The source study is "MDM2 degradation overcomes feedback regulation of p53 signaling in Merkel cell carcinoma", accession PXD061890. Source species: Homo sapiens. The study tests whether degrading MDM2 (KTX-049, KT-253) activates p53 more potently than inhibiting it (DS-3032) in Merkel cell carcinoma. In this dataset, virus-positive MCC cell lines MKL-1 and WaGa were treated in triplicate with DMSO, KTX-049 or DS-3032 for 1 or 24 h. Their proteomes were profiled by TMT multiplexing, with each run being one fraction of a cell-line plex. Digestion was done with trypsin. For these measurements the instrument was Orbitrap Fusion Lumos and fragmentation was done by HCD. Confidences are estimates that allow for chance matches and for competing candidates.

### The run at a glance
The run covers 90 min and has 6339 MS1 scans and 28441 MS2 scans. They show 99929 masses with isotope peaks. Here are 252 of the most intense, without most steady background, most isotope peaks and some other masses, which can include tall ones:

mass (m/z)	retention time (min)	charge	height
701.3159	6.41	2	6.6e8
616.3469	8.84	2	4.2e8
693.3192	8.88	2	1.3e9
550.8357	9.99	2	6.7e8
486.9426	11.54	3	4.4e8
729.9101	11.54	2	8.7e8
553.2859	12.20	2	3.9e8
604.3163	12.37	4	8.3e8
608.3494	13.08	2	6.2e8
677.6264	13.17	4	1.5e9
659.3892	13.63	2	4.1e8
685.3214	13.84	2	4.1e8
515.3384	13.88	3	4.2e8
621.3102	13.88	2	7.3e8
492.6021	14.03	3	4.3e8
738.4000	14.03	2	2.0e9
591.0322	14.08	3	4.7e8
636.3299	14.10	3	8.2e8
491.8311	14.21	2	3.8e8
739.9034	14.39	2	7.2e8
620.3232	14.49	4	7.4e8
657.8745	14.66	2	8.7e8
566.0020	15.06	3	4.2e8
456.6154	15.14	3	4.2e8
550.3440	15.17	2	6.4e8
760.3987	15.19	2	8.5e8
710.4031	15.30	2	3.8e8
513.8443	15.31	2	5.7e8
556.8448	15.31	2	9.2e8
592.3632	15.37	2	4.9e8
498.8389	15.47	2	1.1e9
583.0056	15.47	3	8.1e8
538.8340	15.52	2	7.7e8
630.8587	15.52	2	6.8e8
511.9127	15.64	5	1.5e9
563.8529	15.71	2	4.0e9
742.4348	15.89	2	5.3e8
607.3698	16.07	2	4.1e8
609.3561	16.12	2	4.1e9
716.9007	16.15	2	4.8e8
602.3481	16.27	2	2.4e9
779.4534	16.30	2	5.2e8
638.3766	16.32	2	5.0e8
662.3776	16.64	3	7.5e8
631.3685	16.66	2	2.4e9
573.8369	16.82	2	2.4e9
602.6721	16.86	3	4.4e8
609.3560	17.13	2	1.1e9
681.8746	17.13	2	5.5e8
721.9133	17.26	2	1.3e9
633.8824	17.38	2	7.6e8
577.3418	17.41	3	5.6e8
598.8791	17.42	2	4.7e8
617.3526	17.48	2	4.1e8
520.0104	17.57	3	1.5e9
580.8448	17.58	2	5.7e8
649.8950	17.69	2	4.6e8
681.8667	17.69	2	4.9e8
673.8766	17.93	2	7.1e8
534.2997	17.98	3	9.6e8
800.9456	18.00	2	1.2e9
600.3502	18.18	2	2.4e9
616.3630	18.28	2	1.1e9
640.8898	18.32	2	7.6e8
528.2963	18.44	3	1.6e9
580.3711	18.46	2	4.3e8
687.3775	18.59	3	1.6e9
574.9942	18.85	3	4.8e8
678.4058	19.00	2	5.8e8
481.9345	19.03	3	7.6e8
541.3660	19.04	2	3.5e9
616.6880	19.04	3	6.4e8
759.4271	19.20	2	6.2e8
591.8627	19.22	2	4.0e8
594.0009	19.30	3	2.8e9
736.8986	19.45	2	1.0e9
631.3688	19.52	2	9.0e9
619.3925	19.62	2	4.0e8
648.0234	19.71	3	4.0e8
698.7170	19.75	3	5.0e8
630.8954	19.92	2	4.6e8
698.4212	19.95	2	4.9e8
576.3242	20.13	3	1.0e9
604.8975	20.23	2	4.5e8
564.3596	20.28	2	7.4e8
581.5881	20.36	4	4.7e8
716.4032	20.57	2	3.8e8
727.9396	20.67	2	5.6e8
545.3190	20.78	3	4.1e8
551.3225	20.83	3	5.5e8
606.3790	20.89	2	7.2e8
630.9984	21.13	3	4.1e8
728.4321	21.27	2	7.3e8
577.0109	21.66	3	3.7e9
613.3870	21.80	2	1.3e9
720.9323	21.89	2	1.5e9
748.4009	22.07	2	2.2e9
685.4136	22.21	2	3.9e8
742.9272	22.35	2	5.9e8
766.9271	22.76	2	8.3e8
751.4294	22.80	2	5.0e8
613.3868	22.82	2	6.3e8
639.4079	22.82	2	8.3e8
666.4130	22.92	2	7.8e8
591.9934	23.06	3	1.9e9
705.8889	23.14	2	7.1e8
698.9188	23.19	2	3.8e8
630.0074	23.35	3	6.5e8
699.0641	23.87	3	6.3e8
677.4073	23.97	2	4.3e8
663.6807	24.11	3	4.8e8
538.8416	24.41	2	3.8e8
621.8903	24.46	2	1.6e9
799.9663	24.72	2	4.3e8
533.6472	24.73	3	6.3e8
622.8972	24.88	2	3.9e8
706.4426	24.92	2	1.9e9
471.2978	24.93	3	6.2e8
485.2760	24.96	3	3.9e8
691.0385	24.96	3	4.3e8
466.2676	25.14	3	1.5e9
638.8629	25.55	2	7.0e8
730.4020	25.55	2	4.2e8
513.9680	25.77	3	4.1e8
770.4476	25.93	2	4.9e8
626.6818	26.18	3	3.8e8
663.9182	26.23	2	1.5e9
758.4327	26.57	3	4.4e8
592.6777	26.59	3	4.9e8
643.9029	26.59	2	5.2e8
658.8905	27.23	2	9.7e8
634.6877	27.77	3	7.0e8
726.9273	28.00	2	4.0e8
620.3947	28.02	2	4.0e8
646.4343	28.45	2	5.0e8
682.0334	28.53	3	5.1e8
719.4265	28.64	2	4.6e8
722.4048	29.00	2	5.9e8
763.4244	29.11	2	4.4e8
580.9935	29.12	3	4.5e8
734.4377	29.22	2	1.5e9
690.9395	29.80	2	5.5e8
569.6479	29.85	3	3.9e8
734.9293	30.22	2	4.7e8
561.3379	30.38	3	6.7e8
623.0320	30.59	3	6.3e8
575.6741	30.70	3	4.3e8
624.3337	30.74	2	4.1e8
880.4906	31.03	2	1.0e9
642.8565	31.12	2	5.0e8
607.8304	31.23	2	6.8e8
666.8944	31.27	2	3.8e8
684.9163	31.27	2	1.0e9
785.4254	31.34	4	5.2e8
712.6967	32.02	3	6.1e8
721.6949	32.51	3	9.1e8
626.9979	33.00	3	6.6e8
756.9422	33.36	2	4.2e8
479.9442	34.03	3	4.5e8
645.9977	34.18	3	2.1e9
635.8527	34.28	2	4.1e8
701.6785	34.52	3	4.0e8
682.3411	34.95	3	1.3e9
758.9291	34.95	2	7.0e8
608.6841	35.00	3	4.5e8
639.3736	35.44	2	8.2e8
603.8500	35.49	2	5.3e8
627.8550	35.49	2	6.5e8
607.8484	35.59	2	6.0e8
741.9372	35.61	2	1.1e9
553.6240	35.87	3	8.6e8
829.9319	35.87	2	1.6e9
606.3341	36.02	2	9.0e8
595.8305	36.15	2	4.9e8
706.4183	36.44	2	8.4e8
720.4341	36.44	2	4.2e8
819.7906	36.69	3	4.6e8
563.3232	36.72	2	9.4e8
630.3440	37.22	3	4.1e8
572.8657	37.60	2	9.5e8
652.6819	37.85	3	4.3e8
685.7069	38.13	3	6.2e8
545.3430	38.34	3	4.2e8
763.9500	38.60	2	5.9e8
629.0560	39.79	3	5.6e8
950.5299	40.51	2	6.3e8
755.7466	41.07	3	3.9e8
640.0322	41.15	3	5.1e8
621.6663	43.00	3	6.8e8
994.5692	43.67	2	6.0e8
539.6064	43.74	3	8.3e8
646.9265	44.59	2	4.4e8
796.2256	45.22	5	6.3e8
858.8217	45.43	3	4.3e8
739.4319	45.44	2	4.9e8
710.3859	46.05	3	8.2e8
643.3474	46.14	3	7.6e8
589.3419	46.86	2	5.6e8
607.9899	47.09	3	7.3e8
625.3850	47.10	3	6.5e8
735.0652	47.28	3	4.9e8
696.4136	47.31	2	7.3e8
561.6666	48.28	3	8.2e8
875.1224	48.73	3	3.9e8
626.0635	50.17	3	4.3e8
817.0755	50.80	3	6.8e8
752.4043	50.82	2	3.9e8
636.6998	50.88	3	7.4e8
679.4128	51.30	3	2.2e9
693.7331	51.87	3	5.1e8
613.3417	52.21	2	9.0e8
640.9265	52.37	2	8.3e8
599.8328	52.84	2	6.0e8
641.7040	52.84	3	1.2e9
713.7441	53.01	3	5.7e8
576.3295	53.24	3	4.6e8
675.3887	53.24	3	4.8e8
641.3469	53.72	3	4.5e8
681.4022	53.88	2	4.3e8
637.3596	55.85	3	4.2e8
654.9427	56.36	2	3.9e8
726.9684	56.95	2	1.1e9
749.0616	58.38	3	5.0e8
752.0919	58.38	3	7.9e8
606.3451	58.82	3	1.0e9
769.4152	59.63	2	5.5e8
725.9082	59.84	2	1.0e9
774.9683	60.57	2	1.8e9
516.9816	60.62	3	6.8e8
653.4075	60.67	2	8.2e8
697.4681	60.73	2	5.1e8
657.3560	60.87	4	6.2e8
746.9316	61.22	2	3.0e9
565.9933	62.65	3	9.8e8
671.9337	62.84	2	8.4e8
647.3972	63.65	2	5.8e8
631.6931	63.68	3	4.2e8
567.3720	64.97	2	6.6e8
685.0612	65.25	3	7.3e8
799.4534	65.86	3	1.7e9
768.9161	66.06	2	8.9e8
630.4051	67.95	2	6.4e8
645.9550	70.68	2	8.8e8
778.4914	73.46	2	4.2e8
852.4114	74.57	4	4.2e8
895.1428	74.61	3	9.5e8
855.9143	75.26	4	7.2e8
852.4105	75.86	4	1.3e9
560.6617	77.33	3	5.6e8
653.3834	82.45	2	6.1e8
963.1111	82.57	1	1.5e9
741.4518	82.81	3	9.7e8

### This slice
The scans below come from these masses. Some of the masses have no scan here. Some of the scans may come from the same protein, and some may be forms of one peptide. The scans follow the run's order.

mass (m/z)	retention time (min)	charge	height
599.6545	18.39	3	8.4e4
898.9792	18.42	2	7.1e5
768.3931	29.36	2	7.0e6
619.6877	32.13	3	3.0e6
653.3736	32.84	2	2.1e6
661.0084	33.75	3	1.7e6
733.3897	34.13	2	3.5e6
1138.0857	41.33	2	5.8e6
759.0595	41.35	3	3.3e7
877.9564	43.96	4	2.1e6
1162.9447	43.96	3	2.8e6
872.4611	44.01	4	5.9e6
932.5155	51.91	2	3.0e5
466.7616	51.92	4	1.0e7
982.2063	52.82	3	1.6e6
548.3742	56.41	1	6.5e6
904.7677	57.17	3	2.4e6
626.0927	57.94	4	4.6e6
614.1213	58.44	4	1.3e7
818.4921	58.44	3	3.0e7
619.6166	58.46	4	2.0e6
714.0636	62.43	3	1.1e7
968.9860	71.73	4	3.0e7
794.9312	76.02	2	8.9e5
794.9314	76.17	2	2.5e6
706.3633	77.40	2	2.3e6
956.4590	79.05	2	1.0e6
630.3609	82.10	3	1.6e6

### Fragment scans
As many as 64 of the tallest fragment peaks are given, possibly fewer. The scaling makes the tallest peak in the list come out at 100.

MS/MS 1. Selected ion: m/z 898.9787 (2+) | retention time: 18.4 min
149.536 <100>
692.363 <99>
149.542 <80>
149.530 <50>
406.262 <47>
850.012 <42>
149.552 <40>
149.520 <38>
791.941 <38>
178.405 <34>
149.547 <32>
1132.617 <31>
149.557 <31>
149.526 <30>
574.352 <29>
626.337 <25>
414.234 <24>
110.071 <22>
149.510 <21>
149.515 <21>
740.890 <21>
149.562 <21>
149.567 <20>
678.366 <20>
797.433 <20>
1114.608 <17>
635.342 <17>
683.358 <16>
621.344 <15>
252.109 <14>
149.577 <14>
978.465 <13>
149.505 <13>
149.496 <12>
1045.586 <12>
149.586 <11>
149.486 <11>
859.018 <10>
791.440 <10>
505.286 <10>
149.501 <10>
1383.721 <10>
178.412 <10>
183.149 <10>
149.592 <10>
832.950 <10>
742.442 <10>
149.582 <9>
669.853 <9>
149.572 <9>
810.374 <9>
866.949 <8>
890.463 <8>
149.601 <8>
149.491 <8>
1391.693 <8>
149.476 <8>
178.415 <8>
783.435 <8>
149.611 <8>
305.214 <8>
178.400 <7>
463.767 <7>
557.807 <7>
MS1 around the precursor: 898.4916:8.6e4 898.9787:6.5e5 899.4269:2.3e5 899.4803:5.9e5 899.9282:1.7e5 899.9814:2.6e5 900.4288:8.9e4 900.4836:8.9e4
Peptide: [TMTpro]-TPAPATTTSHNPLAN
Conf.: 0.99
Protein: Regulation of nuclear pre-mRNA domain-containing protein 2 (RPRD2, Q5VT52)
Peak identities: 692.363 = b(11)++, 406.262 = b(1), 1132.617 = b(9), 574.352 = b(3), 626.337 = b(10)-H2O++, 414.234 = y(4), 110.071 = immonium H, 740.890 = b(12)++, 797.433 = b(13)++, 1114.608 = b(9)-H2O, 635.342 = b(10)++, 683.358 = b(11)-H2O++, 1045.586 = b(8), 1383.721 = b(11), 832.950 = b(14)++, 742.442 = b(5), 890.463 = precursor-NH3++, 1391.693 = y(14), 305.214 = whole tag

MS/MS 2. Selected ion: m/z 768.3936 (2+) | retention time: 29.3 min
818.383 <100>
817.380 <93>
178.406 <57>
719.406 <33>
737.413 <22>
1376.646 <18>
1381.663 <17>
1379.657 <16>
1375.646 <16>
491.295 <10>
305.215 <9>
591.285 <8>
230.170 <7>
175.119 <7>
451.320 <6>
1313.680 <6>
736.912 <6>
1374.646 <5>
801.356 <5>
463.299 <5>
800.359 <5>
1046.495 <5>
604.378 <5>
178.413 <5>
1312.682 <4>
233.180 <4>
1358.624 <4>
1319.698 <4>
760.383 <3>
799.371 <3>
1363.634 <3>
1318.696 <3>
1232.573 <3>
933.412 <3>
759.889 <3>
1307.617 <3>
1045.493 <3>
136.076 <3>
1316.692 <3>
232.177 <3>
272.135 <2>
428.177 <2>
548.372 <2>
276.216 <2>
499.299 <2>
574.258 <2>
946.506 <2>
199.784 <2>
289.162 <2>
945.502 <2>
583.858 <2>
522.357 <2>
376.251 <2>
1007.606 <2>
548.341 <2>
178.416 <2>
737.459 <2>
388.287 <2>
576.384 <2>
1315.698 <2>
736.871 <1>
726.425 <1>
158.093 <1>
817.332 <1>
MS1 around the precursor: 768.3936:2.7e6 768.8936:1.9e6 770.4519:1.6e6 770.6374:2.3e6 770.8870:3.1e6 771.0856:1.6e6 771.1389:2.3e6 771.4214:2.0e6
Peptide: [TMTpro]-WLDPENSTNR
Conf.: 0.99
Protein: Protein ecdysoneless homolog (ECD, O95905)
Peak identities: 817.380 = y(7), 719.406 = b(3), 491.295 = b(1), 305.215 = whole tag, 591.285 = y(5), 175.119 = y(1), 463.299 = a(1), 800.359 = y(7)-NH3, 604.378 = b(2), 799.371 = y(7)-H2O, 1045.493 = y(9), 272.135 = y(2)-NH3, 428.177 = int. PENS, 574.258 = y(5)-NH3, 946.506 = b(5) M+1, 289.162 = y(2), 945.502 = b(5), 576.384 = a(2), 158.093 = y(1)-NH3

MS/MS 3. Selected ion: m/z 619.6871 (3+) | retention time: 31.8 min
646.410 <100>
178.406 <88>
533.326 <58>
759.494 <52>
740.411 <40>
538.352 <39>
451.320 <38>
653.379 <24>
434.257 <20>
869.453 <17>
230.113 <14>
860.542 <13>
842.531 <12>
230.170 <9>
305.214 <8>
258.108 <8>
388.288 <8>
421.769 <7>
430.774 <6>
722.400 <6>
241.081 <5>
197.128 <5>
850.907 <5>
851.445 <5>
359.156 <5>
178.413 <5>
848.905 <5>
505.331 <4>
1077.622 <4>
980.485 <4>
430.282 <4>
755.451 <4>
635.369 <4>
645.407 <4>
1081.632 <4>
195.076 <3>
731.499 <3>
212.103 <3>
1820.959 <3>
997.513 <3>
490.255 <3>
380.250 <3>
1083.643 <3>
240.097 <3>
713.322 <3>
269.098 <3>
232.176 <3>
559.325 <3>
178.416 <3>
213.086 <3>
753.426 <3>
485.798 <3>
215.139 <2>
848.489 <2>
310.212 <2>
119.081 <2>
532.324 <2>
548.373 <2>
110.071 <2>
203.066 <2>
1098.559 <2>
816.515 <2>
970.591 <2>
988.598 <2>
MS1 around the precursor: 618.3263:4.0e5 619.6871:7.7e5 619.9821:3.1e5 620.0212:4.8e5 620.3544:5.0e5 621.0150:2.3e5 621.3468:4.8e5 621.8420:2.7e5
Peptide: [TMTpro]-EVILTQESDSK[TMTpro]
Conf.: 0.99
Protein: TBC1 domain family member 23 (TBC1D23, Q9NUY8)
Peak identities: 646.410 = b(3), 533.326 = b(2), 759.494 = b(4), 740.411 = y(4), 538.352 = y(2), 451.320 = y(1), 653.379 = y(3), 434.257 = b(1), 869.453 = y(5), 230.113 = int. TQ, 860.542 = b(5), 842.531 = b(5)-H2O, 305.214 = whole tag, 258.108 = int. QE, 722.400 = y(4)-H2O, 197.128 = int. LT-H2O, 851.445 = y(5)-H2O, 359.156 = int. TQE, 505.331 = a(2), 980.485 = y(6)-NH3, 635.369 = y(3)-H2O, 731.499 = a(4), 212.103 = int. TQ-H2O, 997.513 = y(6), 490.255 = y(6)-H2O++, 240.097 = int. QE-H2O, 215.139 = int. LT, 203.066 = int. SD, 1098.559 = y(7), 970.591 = b(6)-H2O, 988.598 = b(6)

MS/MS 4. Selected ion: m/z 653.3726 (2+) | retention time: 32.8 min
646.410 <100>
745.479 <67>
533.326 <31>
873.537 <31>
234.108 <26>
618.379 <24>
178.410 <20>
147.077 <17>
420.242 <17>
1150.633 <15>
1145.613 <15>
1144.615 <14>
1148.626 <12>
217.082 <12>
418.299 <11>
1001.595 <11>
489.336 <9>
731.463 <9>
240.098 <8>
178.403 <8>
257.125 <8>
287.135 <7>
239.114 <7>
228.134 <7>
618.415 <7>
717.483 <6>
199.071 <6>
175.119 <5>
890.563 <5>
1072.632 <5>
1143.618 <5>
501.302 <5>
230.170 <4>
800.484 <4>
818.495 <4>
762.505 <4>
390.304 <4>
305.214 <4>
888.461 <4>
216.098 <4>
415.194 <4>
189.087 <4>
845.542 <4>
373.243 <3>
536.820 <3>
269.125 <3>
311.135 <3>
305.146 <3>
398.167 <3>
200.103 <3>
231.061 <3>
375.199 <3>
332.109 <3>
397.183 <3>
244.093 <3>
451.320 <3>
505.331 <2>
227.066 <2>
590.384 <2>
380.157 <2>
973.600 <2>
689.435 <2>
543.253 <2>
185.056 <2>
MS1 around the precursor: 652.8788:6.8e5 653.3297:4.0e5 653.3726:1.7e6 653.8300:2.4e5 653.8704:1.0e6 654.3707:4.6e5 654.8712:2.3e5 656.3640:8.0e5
Peptide: [TMTpro]-DLLVQQASQ
Conf.: 0.99
Protein: Heterogeneous nuclear ribonucleoprotein U-like protein 2 (HNRNPUL2, Q1KMD3)
Peak identities: 646.410 = b(3), 745.479 = b(4), 533.326 = b(2), 873.537 = b(5), 234.108 = y(2), 147.077 = y(1), 420.242 = b(1), 217.082 = y(2)-NH3, 1001.595 = b(6), 257.125 = int. QQ, 287.135 = y(3)-H2O, 228.134 = int. VQ, 618.415 = a(3), 717.483 = a(4), 1072.632 = b(7), 305.214 = whole tag, 216.098 = y(2)-H2O, 415.194 = y(4)-H2O, 845.542 = a(5), 305.146 = y(3), 200.103 = int. QA, 505.331 = a(2), 973.600 = a(6), 543.253 = y(5)-H2O

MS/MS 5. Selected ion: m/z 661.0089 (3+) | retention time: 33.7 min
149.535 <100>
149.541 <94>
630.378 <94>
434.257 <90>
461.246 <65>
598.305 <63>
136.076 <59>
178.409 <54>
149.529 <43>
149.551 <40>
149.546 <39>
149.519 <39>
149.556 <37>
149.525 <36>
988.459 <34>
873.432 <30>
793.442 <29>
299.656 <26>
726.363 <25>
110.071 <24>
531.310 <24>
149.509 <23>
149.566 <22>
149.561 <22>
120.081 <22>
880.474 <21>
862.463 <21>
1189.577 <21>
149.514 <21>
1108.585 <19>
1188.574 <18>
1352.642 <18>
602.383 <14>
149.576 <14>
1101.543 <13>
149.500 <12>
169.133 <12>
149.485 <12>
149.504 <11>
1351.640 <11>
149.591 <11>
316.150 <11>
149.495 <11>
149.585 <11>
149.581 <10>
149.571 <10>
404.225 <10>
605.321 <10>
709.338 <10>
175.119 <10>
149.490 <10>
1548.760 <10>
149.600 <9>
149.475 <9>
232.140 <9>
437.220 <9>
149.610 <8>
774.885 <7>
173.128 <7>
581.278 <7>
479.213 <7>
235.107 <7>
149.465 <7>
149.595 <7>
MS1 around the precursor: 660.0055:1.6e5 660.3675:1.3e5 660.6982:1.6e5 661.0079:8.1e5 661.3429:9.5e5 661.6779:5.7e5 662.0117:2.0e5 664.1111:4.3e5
Peptide: [TMTpro]-EPVYSLDFQHGTAGR
Conf.: 0.99
Protein: Chromatin assembly factor 1 subunit B (CHAF1B, Q13112)
Peak identities: 630.378 = b(3), 434.257 = b(1), 461.246 = y(5), 598.305 = y(6), 136.076 = immonium Y, 988.459 = y(9), 873.432 = y(8), 793.442 = b(4), 299.656 = y(6)++, 726.363 = y(7), 110.071 = immonium H, 531.310 = b(2), 120.081 = immonium F, 880.474 = b(5), 862.463 = b(5)-H2O, 1189.577 = y(11) M+1, 1108.585 = b(7), 1188.574 = y(11), 1352.642 = y(12) M+1, 602.383 = a(3), 1101.543 = y(10), 1351.640 = y(12), 316.150 = int. SLD, 404.225 = y(4), 709.338 = y(7)-NH3, 175.119 = y(1), 232.140 = y(2), 437.220 = y(8)++, 581.278 = y(6)-NH3, 479.213 = int. YSLD

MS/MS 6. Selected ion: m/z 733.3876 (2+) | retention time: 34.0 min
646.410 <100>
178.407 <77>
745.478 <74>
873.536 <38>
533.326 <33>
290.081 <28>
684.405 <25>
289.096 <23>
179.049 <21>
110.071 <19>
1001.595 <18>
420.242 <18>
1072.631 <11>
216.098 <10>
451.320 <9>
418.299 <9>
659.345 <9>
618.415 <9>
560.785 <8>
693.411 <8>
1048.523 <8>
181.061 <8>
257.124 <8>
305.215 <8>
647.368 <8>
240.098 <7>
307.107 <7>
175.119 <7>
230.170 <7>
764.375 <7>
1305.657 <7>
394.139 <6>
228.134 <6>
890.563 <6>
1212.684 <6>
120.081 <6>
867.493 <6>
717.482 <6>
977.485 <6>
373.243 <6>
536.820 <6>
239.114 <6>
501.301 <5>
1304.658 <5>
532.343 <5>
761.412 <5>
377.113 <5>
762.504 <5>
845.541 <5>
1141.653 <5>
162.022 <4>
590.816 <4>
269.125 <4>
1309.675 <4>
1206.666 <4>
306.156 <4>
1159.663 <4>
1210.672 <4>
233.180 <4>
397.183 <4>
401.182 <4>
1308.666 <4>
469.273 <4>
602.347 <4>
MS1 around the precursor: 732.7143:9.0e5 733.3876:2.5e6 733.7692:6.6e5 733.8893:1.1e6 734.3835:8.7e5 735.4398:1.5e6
Relative to scan 4, the neutral mass is about 160.03 Da heavier. Recurring here: scan 4's b(1), b(2), b(3), b(4), b(5), b(6) and b(7). Shifted by that mass: that scan's y(1) to 307.107 (y(2) here), y(2) to 394.139 (y(3) here).
Peptide: [TMTpro]-DLLVQQASQC[Carbamidomethyl]
Conf.: 0.99
Protein: Heterogeneous nuclear ribonucleoprotein U-like protein 2 (HNRNPUL2, Q1KMD3)
Peak identities: 646.410 = b(3), 745.478 = b(4), 873.536 = b(5), 533.326 = b(2), 290.081 = y(2)-NH3, 289.096 = y(2)-H2O, 179.049 = y(1), 1001.595 = b(6), 420.242 = b(1), 1072.631 = b(7), 216.098 = int. SQ, 618.415 = a(3), 257.124 = int. QQ, 305.215 = whole tag, 307.107 = y(2), 394.139 = y(3), 228.134 = int. VQ, 717.482 = a(4), 377.113 = y(3)-NH3, 845.541 = a(5), 1141.653 = b(8)-H2O, 1159.663 = b(8), 469.273 = int. LVQQ

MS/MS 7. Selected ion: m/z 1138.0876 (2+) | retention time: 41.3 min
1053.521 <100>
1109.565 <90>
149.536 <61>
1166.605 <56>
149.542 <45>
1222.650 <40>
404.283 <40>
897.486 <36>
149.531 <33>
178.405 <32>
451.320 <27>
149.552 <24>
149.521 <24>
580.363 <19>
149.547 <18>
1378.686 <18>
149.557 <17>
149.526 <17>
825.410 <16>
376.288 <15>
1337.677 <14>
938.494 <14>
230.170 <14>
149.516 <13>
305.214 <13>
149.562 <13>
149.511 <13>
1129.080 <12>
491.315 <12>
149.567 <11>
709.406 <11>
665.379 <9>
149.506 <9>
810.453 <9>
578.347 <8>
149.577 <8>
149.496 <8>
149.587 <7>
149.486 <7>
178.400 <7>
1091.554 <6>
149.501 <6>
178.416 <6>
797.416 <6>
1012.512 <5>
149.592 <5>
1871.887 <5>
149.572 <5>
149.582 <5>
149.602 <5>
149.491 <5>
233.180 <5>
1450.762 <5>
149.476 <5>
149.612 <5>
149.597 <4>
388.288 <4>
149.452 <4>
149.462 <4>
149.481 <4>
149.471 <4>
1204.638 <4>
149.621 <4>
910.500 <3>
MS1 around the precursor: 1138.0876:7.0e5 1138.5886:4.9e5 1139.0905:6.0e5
Peptide: [TMTpro]-VSSSC[Carbamidomethyl]LDLPDSTEEK[TMTpro]
Conf.: 0.99
Protein: Regulation of nuclear pre-mRNA domain-containing protein 2 (RPRD2, Q5VT52)
Peak identities: 1053.521 = b(7), 1109.565 = y(7), 1166.605 = b(8), 1222.650 = y(8), 404.283 = b(1), 897.486 = y(5), 451.320 = y(1), 580.363 = y(2), 1378.686 = b(10), 825.410 = b(5), 376.288 = a(1), 1337.677 = y(9), 938.494 = b(6), 305.214 = whole tag, 1129.080 = precursor-H2O++, 491.315 = b(2), 709.406 = y(3), 665.379 = b(4), 810.453 = y(4), 578.347 = b(3), 1091.554 = y(7)-H2O, 797.416 = a(5), 1012.512 = y(6), 1871.887 = y(14), 1450.762 = y(10), 1204.638 = y(8)-H2O, 910.500 = a(6)

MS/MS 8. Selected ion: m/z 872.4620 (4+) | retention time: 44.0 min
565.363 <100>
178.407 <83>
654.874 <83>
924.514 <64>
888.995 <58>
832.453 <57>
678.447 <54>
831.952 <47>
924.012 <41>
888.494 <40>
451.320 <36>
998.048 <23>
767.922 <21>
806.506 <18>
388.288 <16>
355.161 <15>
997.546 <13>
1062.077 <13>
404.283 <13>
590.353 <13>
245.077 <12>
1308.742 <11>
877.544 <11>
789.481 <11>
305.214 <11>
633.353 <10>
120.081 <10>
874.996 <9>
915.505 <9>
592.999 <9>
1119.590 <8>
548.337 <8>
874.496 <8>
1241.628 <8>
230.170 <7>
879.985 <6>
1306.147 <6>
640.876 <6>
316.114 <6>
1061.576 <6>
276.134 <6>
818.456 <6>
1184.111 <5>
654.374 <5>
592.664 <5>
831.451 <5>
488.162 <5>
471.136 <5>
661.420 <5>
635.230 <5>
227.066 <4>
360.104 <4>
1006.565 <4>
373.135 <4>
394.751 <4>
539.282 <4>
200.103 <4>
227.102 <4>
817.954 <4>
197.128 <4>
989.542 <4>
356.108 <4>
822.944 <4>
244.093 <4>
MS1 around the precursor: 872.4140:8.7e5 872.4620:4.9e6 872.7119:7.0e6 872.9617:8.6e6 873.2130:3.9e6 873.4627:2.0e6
Peptide: [TMTpro]-VNDNK[TMTpro]EPEQIAFQDEDEAQLNK[TMTpro]
Conf.: 0.99
Protein: Chromatin assembly factor 1 subunit B (CHAF1B, Q13112)
Peak identities: 565.363 = y(2), 654.874 = b(6)++, 924.514 = b(11)++ M+1, 888.995 = b(10)++ M+1, 832.453 = b(9)++ M+1, 678.447 = y(3), 831.952 = b(9)++, 924.012 = b(11)++, 888.494 = b(10)++, 451.320 = y(1), 998.048 = b(12)++ M+1, 767.922 = b(8)++, 806.506 = y(4), 355.161 = int. PEQ, 997.546 = b(12)++, 1062.077 = b(13)++ M+1, 404.283 = b(1), 590.353 = b(5)++, 245.077 = int. DE, 1308.742 = b(6), 877.544 = y(5), 789.481 = y(4)-NH3, 305.214 = whole tag, 633.353 = b(3), 120.081 = immonium F, 915.505 = b(11)-NH3++, 548.337 = y(2)-NH3, 879.985 = b(10)-NH3++, 316.114 = int. DEA, 1061.576 = b(13)++, 276.134 = int. FQ, 488.162 = int. QDED, 661.420 = y(3)-NH3, 227.066 = int. DE-H2O, 360.104 = int. DED, 373.135 = int. QDE, 539.282 = int. PEQIA, 200.103 = int. AQ, 227.102 = int. EP, 822.944 = b(9)-H2O++, 244.093 = int. QD

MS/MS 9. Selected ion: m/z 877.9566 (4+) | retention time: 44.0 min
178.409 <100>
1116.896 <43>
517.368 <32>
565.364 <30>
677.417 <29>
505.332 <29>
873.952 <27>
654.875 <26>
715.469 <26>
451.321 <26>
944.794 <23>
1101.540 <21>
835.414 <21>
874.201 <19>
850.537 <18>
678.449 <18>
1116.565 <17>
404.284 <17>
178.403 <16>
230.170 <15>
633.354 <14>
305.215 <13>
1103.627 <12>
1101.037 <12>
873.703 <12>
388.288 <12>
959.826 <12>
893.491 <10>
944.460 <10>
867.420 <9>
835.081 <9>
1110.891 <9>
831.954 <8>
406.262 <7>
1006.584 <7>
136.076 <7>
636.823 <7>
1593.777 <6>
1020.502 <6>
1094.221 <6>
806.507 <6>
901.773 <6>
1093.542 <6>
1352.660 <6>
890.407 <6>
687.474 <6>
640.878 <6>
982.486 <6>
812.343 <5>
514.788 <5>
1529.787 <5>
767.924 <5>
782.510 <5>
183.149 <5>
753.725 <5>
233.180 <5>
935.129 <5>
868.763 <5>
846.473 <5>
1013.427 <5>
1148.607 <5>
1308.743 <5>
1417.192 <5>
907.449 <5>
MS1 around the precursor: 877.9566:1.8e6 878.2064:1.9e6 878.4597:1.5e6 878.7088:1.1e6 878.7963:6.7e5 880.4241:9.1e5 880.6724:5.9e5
Compared with scan 8, the neutral mass is about 21.98 Da heavier. The peaks in common include that scan's b(6), b(6)++, b(8)++, b(9)++, y(1), y(2), y(3) and y(4).
Peptide: [TMTpro]-VNDNK[TMTpro]EPEQIAFQDEDEAQLNK[TMTpro] with a sodium ion in place of a proton (+21.982 Da) (unlocalised)
Conf.: 0.90
Protein: Chromatin assembly factor 1 subunit B (CHAF1B, Q13112)
Peak identities: 565.364 = y(2), 873.952 = precursor-NH3++++ M+1, 654.875 = b(6)++, 451.321 = y(1), 1101.540 = y(16)++ M+1, 874.201 = precursor-NH3++++ M+2, 678.449 = y(3), 404.284 = b(1), 633.354 = b(3), 305.215 = whole tag, 1101.037 = y(16)++, 873.703 = precursor-NH3++++, 867.420 = y(12)++, 831.954 = b(9)++, 1006.584 = y(6), 636.823 = y(8)++, 806.507 = y(4), 767.924 = b(8)++, 1308.743 = b(6)

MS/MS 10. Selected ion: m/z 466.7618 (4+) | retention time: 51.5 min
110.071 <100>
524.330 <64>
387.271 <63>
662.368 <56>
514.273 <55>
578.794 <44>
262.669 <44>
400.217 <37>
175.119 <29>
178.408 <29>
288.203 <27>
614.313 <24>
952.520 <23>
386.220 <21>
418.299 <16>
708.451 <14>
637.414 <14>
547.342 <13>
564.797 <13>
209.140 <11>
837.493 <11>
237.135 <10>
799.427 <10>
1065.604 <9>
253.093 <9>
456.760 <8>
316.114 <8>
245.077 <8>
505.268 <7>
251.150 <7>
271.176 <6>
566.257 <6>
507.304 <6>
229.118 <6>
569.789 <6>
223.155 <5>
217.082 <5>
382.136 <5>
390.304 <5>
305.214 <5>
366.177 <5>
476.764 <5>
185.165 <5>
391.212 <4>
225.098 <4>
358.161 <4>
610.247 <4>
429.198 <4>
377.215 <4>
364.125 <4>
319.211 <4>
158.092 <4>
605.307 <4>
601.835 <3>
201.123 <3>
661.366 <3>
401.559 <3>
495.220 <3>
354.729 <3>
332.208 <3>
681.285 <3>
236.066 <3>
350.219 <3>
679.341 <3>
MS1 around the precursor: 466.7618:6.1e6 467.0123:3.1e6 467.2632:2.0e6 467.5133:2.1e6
Peptide: [TMTpro]-IEDHLDEAIHVLR
Conf.: 0.99
Protein: Transcription factor E2-alpha (TCF3, P15923)
Peak identities: 110.071 = immonium H, 524.330 = y(4), 387.271 = y(3), 662.368 = b(3), 514.273 = b(6)++, 578.794 = b(7)++, 262.669 = y(4)++, 400.217 = b(4)++, 175.119 = y(1), 288.203 = y(2), 614.313 = b(8)++, 952.520 = y(8), 418.299 = b(1), 708.451 = y(6), 637.414 = y(5), 547.342 = b(2), 209.140 = int. HV-CO, 837.493 = y(7), 237.135 = int. HV, 799.427 = b(4), 1065.604 = y(9), 253.093 = int. DH, 456.760 = b(5)++, 316.114 = int. DEA, 245.077 = int. ED, 505.268 = b(6)-H2O++, 251.150 = int. HL, 271.176 = y(2)-NH3, 507.304 = y(4)-NH3, 229.118 = int. LD, 569.789 = b(7)-H2O++, 223.155 = int. HL-CO, 217.082 = int. ED-CO, 382.136 = int. EDH, 390.304 = a(1), 305.214 = whole tag, 366.177 = int. DHL, 476.764 = y(8)++, 391.212 = b(4)-H2O++, 225.098 = int. DH-CO, 358.161 = int. LDE, 429.198 = int. LDEA, 364.125 = int. EDH-H2O, 319.211 = y(5)++, 158.092 = y(1)-NH3, 605.307 = b(8)-H2O++, 601.835 = y(10)++, 201.123 = int. LD-CO, 401.559 = y(10)+++, 495.220 = int. EDHL, 354.729 = y(6)++, 350.219 = int. IHV

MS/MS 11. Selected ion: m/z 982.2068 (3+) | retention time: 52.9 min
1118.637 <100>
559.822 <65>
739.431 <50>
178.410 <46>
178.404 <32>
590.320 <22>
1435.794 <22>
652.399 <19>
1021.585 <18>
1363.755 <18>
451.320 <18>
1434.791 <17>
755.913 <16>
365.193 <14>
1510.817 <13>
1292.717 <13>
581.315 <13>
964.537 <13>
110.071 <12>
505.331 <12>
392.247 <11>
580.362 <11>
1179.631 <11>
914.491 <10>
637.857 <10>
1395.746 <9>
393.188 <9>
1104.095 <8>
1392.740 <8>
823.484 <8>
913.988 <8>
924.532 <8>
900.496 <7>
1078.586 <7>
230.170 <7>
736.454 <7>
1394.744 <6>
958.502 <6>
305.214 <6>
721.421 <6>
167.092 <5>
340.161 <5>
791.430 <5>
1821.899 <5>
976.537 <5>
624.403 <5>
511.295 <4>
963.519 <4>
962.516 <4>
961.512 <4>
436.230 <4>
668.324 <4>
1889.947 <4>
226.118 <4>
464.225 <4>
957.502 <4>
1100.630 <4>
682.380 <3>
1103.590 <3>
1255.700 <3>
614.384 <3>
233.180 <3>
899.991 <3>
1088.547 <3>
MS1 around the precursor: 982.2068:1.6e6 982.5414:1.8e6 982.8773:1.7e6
Peptide: [TMTpro]-SLFSPQNTLAAPTGHPPTSGVEK[TMTpro]
Conf.: 0.99
Protein: Regulation of nuclear pre-mRNA domain-containing protein 2 (RPRD2, Q5VT52)
Peak identities: 1118.637 = y(8), 559.822 = y(8)++, 739.431 = b(4), 1435.794 = b(11) M+1, 652.399 = b(3), 1021.585 = y(7), 1363.755 = b(10), 451.320 = y(1), 1434.791 = b(11), 755.913 = y(12)++, 1510.817 = y(12), 1292.717 = b(9), 964.537 = b(6), 110.071 = immonium H, 505.331 = b(2), 392.247 = b(1), 580.362 = y(2), 1179.631 = b(8), 914.491 = b(15)++ M+1, 1395.746 = y(11)-H2O, 393.188 = int. PTGH, 1104.095 = y(19)++ M+1, 823.484 = y(5), 913.988 = b(15)++, 924.532 = y(6), 1078.586 = b(7), 736.454 = y(4), 305.214 = whole tag, 721.421 = b(4)-H2O, 340.161 = int. PQN, 791.430 = y(13)++, 976.537 = precursor-NH3+++, 624.403 = a(3), 511.295 = y(7)++, 962.516 = b(16)++, 226.118 = int. PQ, 1100.630 = y(8)-H2O, 1103.590 = y(19)++, 1255.700 = y(9)

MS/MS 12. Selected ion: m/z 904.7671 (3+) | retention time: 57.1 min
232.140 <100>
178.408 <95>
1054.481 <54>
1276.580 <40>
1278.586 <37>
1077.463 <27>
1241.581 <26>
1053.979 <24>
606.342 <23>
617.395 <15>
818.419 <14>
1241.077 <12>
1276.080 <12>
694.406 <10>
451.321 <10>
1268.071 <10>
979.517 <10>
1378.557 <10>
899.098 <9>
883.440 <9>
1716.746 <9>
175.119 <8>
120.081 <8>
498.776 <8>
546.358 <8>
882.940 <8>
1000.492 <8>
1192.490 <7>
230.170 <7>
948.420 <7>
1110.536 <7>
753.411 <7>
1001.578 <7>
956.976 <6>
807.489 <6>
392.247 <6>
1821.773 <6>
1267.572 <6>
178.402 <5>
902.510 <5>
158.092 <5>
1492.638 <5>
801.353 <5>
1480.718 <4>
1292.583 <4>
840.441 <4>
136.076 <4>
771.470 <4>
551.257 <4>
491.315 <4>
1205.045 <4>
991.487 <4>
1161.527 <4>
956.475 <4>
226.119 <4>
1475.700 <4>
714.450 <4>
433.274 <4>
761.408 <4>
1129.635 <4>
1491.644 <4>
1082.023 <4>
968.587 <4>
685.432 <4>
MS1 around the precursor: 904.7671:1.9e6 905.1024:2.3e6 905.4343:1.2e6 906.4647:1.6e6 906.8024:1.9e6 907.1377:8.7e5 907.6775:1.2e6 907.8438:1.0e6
Peptide: [TMTpro]-SVDFSRPQLGEDEFSYGFDGR
Conf.: 0.99
Protein: Heterogeneous nuclear ribonucleoprotein U-like protein 2 (HNRNPUL2, Q1KMD3)
Peak identities: 232.140 = y(2), 1054.481 = y(18)++ M+1, 1077.463 = y(9), 1241.581 = b(19)++ M+1, 1053.979 = y(18)++, 606.342 = b(3), 818.419 = b(12)++, 1241.077 = b(19)++, 979.517 = b(6)-NH3, 1378.557 = y(12), 899.098 = precursor-NH3+++, 883.440 = b(13)++ M+1, 1716.746 = y(15), 175.119 = y(1), 120.081 = immonium F, 498.776 = b(6)++, 882.940 = b(13)++, 1192.490 = y(10), 948.420 = y(8), 753.411 = b(4), 956.976 = b(14)++ M+1, 392.247 = b(1), 158.092 = y(1)-NH3, 1492.638 = y(13) M+1, 801.353 = y(7), 840.441 = b(5), 136.076 = immonium Y, 551.257 = y(5), 491.315 = b(2), 956.475 = b(14)++, 226.119 = int. PQ, 1491.644 = y(13)

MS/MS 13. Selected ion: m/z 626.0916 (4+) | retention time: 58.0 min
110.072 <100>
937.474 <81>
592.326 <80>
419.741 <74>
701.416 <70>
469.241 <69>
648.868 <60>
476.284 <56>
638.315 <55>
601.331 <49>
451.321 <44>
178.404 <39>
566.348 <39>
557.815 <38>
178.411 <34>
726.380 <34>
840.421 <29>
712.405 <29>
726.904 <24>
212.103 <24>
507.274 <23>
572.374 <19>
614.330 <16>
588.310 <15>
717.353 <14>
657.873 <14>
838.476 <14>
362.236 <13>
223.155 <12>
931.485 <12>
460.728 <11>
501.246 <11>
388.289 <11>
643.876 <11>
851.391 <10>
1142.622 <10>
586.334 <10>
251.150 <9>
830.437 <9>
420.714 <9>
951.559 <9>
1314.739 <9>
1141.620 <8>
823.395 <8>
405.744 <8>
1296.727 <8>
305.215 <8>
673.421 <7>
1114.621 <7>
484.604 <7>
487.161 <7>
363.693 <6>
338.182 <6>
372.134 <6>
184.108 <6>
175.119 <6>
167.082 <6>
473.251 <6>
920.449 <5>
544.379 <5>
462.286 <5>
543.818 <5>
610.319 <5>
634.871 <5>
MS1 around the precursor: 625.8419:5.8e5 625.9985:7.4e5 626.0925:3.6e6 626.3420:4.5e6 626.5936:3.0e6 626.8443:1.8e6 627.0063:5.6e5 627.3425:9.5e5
Peptide: [TMTpro]-GPLEHLYSLHIPNC[Carbamidomethyl]DK[TMTpro]
Conf.: 0.99
Protein: Insulin-like growth factor-binding protein 2 (IGFBP2, P18065)
Peak identities: 110.072 = immonium H, 937.474 = y(5), 592.326 = b(8)-H2O++, 419.741 = b(5)++, 701.416 = b(4), 469.241 = y(5)++, 648.868 = b(9)-H2O++, 476.284 = b(6)++, 601.331 = b(8)++, 451.321 = y(1), 566.348 = y(2), 557.815 = b(7)++, 726.380 = y(3), 840.421 = y(4), 212.103 = int. PN, 572.374 = b(3), 657.873 = b(9)++, 838.476 = b(5), 362.236 = b(1), 223.155 = int. HL-CO, 460.728 = y(5)-NH3++, 501.246 = int. HLYS, 251.150 = int. HL, 420.714 = y(4)++, 951.559 = b(6), 1314.739 = b(9), 823.395 = y(4)-NH3, 1296.727 = b(9)-H2O, 305.215 = whole tag, 673.421 = a(4), 1114.621 = b(7), 484.604 = b(10)+++, 487.161 = int. PNC[Carbamidomethyl]D, 363.693 = y(3)++, 338.182 = int. SLH, 372.134 = int. PNC[Carbamidomethyl], 184.108 = int. PN-CO, 920.449 = y(5)-NH3, 544.379 = a(3)

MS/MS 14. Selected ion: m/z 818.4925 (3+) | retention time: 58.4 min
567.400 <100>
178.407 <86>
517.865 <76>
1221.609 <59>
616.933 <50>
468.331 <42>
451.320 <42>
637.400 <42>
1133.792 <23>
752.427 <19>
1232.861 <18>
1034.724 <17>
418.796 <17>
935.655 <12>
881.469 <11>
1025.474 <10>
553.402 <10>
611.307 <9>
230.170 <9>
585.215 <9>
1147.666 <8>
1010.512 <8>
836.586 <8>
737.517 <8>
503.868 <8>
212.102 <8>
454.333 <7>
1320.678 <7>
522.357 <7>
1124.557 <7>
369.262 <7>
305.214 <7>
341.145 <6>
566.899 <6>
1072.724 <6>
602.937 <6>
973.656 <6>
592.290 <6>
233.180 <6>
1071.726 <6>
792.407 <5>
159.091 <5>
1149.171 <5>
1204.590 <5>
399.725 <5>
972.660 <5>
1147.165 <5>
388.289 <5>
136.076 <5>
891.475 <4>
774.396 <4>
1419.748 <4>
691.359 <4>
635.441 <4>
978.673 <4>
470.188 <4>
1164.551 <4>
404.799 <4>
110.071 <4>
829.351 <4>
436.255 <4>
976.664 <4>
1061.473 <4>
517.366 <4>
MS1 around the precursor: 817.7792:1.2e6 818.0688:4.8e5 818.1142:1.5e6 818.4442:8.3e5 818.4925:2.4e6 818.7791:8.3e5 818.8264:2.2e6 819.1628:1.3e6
Peptide: [TMTpro]-K[TMTpro]VVVVVPNEEDWK[TMTpro]
Conf.: 0.99
Protein: Heterogeneous nuclear ribonucleoprotein U-like protein 2 (HNRNPUL2, Q1KMD3)
Peak identities: 567.400 = b(5)++, 517.865 = b(4)++, 1221.609 = y(7), 616.933 = b(6)++, 468.331 = b(3)++, 451.320 = y(1), 637.400 = y(2), 1133.792 = b(5), 752.427 = y(3), 1232.861 = b(6), 1034.724 = b(4), 418.796 = b(2)++, 935.655 = b(3), 881.469 = y(4), 611.307 = y(7)++, 585.215 = int. PNEED, 1010.512 = y(5), 836.586 = b(2), 737.517 = b(1), 212.102 = int. PN, 1320.678 = y(8), 1124.557 = y(6), 369.262 = b(1)++, 305.214 = whole tag, 341.145 = int. PNE, 159.091 = immonium W, 1204.590 = y(7)-NH3, 1419.748 = y(9), 470.188 = int. PNEE

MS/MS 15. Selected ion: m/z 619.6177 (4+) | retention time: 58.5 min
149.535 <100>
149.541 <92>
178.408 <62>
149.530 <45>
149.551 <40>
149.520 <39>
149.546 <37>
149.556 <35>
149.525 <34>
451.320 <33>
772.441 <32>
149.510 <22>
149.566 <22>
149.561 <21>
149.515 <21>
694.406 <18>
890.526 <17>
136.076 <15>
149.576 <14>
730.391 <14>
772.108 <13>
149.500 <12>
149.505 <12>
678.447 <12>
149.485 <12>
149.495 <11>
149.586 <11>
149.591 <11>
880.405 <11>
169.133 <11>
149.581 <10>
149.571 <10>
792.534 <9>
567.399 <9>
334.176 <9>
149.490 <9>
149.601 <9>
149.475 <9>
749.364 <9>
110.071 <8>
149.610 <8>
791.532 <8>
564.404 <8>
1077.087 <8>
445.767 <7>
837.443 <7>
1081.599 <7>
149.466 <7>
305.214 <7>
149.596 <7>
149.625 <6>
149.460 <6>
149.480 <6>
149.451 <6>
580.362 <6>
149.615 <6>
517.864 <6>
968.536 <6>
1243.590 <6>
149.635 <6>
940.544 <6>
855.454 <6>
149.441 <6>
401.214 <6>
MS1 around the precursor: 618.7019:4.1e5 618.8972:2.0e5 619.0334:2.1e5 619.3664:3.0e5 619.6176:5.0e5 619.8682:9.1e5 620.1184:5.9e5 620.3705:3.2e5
Peptide: no confident match

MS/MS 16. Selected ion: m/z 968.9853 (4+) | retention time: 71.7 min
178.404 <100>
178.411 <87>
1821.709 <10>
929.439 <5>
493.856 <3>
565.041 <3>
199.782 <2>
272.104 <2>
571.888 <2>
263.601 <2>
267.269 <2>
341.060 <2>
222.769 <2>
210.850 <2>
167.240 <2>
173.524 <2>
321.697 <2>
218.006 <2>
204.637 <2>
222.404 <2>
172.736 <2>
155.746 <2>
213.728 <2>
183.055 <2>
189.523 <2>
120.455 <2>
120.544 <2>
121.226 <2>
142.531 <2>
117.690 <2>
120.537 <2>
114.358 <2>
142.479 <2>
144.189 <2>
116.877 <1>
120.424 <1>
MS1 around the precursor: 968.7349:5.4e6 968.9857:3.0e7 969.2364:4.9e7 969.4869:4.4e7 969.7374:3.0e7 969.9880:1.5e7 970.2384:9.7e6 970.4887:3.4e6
Peptide: unidentified

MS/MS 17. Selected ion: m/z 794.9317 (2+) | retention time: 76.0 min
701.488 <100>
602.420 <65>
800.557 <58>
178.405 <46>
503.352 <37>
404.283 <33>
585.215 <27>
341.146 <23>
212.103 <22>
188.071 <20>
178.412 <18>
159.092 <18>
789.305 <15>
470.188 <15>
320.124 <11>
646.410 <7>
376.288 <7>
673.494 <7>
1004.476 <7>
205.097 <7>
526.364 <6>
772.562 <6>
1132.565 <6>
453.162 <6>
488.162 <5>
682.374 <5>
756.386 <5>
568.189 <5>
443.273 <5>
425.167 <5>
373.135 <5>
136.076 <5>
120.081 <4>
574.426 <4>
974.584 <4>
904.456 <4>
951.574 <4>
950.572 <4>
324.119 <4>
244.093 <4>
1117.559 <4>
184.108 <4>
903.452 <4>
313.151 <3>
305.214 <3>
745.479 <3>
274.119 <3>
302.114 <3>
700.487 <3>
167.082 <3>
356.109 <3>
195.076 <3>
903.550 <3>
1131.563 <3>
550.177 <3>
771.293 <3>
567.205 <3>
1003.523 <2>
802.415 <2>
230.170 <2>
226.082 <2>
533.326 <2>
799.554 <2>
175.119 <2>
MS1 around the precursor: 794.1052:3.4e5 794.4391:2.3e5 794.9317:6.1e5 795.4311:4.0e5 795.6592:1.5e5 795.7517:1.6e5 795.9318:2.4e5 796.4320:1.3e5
Peptide: [TMTpro]-VVVVVPNEEDW
Conf.: 0.99
Protein: Heterogeneous nuclear ribonucleoprotein U-like protein 2 (HNRNPUL2, Q1KMD3)
Peak identities: 701.488 = b(4), 602.420 = b(3), 800.557 = b(5), 503.352 = b(2), 404.283 = b(1), 585.215 = int. PNEED, 341.146 = int. PNE, 212.103 = int. PN, 159.092 = immonium W, 789.305 = y(6), 470.188 = int. PNEE, 320.124 = y(2), 376.288 = a(1), 673.494 = a(4), 205.097 = y(1), 772.562 = a(5), 488.162 = int. NEED, 373.135 = int. NEE, 574.426 = a(3), 244.093 = int. NE, 184.108 = int. PN-CO, 305.214 = whole tag, 302.114 = y(2)-H2O, 771.293 = y(6)-H2O, 226.082 = int. NE-H2O

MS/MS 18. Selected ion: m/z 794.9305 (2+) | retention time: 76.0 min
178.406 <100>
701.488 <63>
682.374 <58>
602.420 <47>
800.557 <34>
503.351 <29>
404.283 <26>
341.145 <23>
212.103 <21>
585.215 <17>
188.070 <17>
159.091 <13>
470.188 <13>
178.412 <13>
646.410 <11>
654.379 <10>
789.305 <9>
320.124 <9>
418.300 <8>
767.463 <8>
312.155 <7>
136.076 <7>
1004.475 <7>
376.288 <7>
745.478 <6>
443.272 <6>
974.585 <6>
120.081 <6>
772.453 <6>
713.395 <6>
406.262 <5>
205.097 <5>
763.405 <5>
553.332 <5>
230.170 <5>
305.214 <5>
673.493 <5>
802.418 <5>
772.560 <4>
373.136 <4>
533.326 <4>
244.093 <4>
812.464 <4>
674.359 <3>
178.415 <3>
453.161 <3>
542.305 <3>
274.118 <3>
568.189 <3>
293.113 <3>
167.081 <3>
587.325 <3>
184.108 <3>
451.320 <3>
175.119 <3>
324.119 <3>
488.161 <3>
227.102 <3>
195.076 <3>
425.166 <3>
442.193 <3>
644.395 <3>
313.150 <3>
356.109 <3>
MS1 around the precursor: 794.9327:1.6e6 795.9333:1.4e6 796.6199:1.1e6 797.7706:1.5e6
The same precursor as scan 17 and at about the same time. Shared peaks include that scan's b(1), b(2), b(3), b(4), b(5), y(1), y(2) and y(6).
Peptide: [TMTpro]-VVVVVPNEEDW
Conf.: 0.99
Protein: Heterogeneous nuclear ribonucleoprotein U-like protein 2 (HNRNPUL2, Q1KMD3)
Peak identities: 701.488 = b(4), 602.420 = b(3), 800.557 = b(5), 503.351 = b(2), 404.283 = b(1), 341.145 = int. PNE, 585.215 = int. PNEED, 159.091 = immonium W, 470.188 = int. PNEE, 789.305 = y(6), 320.124 = y(2), 376.288 = a(1), 205.097 = y(1), 305.214 = whole tag, 673.493 = a(4), 772.560 = a(5), 373.136 = int. NEE, 488.161 = int. NEED

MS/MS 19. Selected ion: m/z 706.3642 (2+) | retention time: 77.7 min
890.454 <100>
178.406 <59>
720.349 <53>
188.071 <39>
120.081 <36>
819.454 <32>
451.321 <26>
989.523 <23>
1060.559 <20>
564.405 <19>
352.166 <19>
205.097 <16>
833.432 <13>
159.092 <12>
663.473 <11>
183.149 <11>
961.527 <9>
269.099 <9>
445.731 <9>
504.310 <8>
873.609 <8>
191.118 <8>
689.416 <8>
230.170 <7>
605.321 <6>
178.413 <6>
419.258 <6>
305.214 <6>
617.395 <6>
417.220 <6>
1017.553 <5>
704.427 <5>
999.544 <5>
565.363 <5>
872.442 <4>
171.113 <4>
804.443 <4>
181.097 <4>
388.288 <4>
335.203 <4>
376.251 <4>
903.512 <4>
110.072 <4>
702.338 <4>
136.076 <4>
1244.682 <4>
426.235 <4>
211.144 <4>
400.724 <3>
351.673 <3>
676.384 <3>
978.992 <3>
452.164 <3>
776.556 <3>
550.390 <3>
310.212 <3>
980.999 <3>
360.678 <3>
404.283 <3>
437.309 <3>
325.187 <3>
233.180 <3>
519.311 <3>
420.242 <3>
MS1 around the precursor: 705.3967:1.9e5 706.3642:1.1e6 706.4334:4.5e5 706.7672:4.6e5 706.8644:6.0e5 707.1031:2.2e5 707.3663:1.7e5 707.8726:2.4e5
Peptide: [TMTpro]-NGEDLGVAFW
Conf.: 0.99
Protein: Heterogeneous nuclear ribonucleoprotein U-like protein 2 (HNRNPUL2, Q1KMD3)
Peak identities: 890.454 = b(6), 720.349 = b(4), 120.081 = immonium F, 989.523 = b(7), 1060.559 = b(8), 352.166 = y(2), 205.097 = y(1), 833.432 = b(5), 159.092 = immonium W, 961.527 = a(7), 605.321 = b(3), 419.258 = b(1), 305.214 = whole tag, 872.442 = b(6)-H2O, 171.113 = int. LG, 702.338 = b(4)-H2O

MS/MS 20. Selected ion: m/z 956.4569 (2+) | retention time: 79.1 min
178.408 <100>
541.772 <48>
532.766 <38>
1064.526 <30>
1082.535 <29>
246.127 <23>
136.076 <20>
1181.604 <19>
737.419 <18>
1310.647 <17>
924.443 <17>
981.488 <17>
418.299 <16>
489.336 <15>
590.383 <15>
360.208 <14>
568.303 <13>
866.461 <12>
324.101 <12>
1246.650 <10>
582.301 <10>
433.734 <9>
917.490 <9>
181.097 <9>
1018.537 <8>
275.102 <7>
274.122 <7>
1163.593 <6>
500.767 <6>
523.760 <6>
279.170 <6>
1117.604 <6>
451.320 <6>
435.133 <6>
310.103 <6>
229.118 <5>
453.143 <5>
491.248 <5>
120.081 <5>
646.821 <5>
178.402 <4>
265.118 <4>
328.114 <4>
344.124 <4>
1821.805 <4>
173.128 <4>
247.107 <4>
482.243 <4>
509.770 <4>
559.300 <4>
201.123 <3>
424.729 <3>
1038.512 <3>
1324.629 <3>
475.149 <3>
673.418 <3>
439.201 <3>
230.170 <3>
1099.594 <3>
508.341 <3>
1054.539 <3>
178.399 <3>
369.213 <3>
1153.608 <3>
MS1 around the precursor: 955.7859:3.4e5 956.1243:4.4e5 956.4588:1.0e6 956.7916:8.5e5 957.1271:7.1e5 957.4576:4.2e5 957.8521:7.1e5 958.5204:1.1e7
Peptide: [TMTpro]-LATM[Oxidation]EDTVEYC[Carbamidomethyl]LF
Conf.: 0.99
Protein: Protein ecdysoneless homolog (ECD, O95905)
Peak identities: 1064.526 = b(7)-H2O, 1082.535 = b(7), 136.076 = immonium Y, 1181.604 = b(8), 737.419 = b(4), 1310.647 = b(9), 981.488 = b(6), 418.299 = b(1), 489.336 = b(2), 590.383 = b(3), 866.461 = b(5), 1246.650 = b(9)-CH4SO, 917.490 = b(6)-CH4SO, 1018.537 = b(7)-CH4SO, 1163.593 = b(8)-H2O, 279.170 = y(2), 1117.604 = b(8)-CH4SO, 435.133 = int. EYC[Carbamidomethyl]-H2O, 453.143 = int. EYC[Carbamidomethyl], 120.081 = immonium F, 673.418 = b(4)-CH4SO, 439.201 = y(3), 1054.539 = a(7), 1153.608 = a(8)

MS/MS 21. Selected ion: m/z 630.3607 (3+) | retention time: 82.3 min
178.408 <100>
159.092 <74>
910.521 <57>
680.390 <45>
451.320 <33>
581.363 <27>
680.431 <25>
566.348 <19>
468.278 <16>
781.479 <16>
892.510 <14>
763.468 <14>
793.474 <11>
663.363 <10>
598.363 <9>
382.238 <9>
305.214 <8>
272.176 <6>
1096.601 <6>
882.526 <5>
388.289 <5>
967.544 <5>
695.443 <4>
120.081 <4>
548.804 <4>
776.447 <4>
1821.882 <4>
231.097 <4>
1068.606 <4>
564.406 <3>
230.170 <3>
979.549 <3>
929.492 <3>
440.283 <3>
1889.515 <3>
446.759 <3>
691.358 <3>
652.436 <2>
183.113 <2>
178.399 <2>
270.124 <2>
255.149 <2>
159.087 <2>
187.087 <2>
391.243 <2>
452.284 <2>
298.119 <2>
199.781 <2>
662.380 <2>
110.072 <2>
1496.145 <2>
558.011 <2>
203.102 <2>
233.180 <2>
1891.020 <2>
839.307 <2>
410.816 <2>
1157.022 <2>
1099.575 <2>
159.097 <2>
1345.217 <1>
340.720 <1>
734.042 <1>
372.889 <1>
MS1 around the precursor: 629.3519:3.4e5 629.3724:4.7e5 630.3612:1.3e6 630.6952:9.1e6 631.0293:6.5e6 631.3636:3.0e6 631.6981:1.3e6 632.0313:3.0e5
Peptide: [TMTpro]-YLVTEWLNDK[TMTpro]
Conf.: 0.99
Protein: Histone-lysine N-methyltransferase SETD5 (SETD5, Q9C0A6)
Peak identities: 159.092 = immonium W, 910.521 = b(5), 680.390 = y(3), 451.320 = y(1), 581.363 = b(2), 680.431 = b(3), 566.348 = y(2), 468.278 = b(1), 781.479 = b(4), 892.510 = b(5)-H2O, 763.468 = b(4)-H2O, 793.474 = y(4), 663.363 = y(3)-NH3, 305.214 = whole tag, 1096.601 = b(6), 882.526 = a(5), 776.447 = y(4)-NH3, 231.097 = int. TE, 1068.606 = a(6), 979.549 = y(5), 440.283 = a(1), 652.436 = a(3), 662.380 = y(3)-H2O, 203.102 = int. TE-CO

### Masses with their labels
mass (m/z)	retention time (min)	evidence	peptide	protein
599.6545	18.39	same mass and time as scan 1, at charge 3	[TMTpro]-TPAPATTTSHNPLAN	RPRD2
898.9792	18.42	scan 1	[TMTpro]-TPAPATTTSHNPLAN	RPRD2
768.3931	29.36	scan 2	[TMTpro]-WLDPENSTNR	ECD
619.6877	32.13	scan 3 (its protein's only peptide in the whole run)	[TMTpro]-EVILTQESDSK[TMTpro]	TBC1D23 (rests on one peptide)
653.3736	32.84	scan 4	[TMTpro]-DLLVQQASQ	HNRNPUL2
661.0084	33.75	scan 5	[TMTpro]-EPVYSLDFQHGTAGR	CHAF1B
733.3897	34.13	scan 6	[TMTpro]-DLLVQQASQC[Carbamidomethyl]	HNRNPUL2
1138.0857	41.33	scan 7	[TMTpro]-VSSSC[Carbamidomethyl]LDLPDSTEEK[TMTpro]	RPRD2
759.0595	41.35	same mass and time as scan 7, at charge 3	[TMTpro]-VSSSC[Carbamidomethyl]LDLPDSTEEK[TMTpro]	RPRD2
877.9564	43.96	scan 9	[TMTpro]-VNDNK[TMTpro]EPEQIAFQDEDEAQLNK[TMTpro] and a sodium ion in place of a proton (+21.982 Da), position not fixed by the fragments	CHAF1B
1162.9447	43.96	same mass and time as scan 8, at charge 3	[TMTpro]-VNDNK[TMTpro]EPEQIAFQDEDEAQLNK[TMTpro]	CHAF1B
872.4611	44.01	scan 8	[TMTpro]-VNDNK[TMTpro]EPEQIAFQDEDEAQLNK[TMTpro]	CHAF1B
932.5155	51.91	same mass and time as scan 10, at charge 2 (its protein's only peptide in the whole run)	[TMTpro]-IEDHLDEAIHVLR	TCF3 (rests on one peptide)
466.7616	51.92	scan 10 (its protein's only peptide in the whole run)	[TMTpro]-IEDHLDEAIHVLR	TCF3 (rests on one peptide)
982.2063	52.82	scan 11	[TMTpro]-SLFSPQNTLAAPTGHPPTSGVEK[TMTpro]	RPRD2
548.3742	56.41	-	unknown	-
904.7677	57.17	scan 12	[TMTpro]-SVDFSRPQLGEDEFSYGFDGR	HNRNPUL2
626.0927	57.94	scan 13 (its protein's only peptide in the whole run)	[TMTpro]-GPLEHLYSLHIPNC[Carbamidomethyl]DK[TMTpro]	IGFBP2 (rests on one peptide)
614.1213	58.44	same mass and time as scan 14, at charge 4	[TMTpro]-K[TMTpro]VVVVVPNEEDWK[TMTpro]	HNRNPUL2
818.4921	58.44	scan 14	[TMTpro]-K[TMTpro]VVVVVPNEEDWK[TMTpro]	HNRNPUL2
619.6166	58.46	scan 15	unknown	-
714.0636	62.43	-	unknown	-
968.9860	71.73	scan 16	unknown	-
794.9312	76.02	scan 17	[TMTpro]-VVVVVPNEEDW	HNRNPUL2
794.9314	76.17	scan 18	[TMTpro]-VVVVVPNEEDW	HNRNPUL2
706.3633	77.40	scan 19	[TMTpro]-NGEDLGVAFW	HNRNPUL2
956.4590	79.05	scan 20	[TMTpro]-LATM[Oxidation]EDTVEYC[Carbamidomethyl]LF	ECD
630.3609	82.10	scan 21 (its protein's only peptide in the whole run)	[TMTpro]-YLVTEWLNDK[TMTpro]	SETD5 (rests on one peptide)

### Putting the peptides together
- Scans 1, 7 and 11: 3 peptides of Regulation of nuclear pre-mRNA domain-containing protein 2 (RPRD2, Q5VT52). These scans cover residues 495-509, 973-995 and 1067-1081 of its 1461 residues.
- Scans 2 and 20: 2 peptides of Protein ecdysoneless homolog (ECD, O95905). These scans cover residues 7-19 and 128-137 of its 644 residues.
- Scans 4, 6, 12, 14, 17, 18 and 19: 6 peptides of Heterogeneous nuclear ribonucleoprotein U-like protein 2 (HNRNPUL2, Q1KMD3). These scans cover residues 319-339, 379-388, 509-518 and 558-570 of its 747 residues.
- Scans 5, 8 and 9: 2 peptides of Chromatin assembly factor 1 subunit B (CHAF1B, Q13112). These scans cover residues 14-28 and 95-116 of its 559 residues.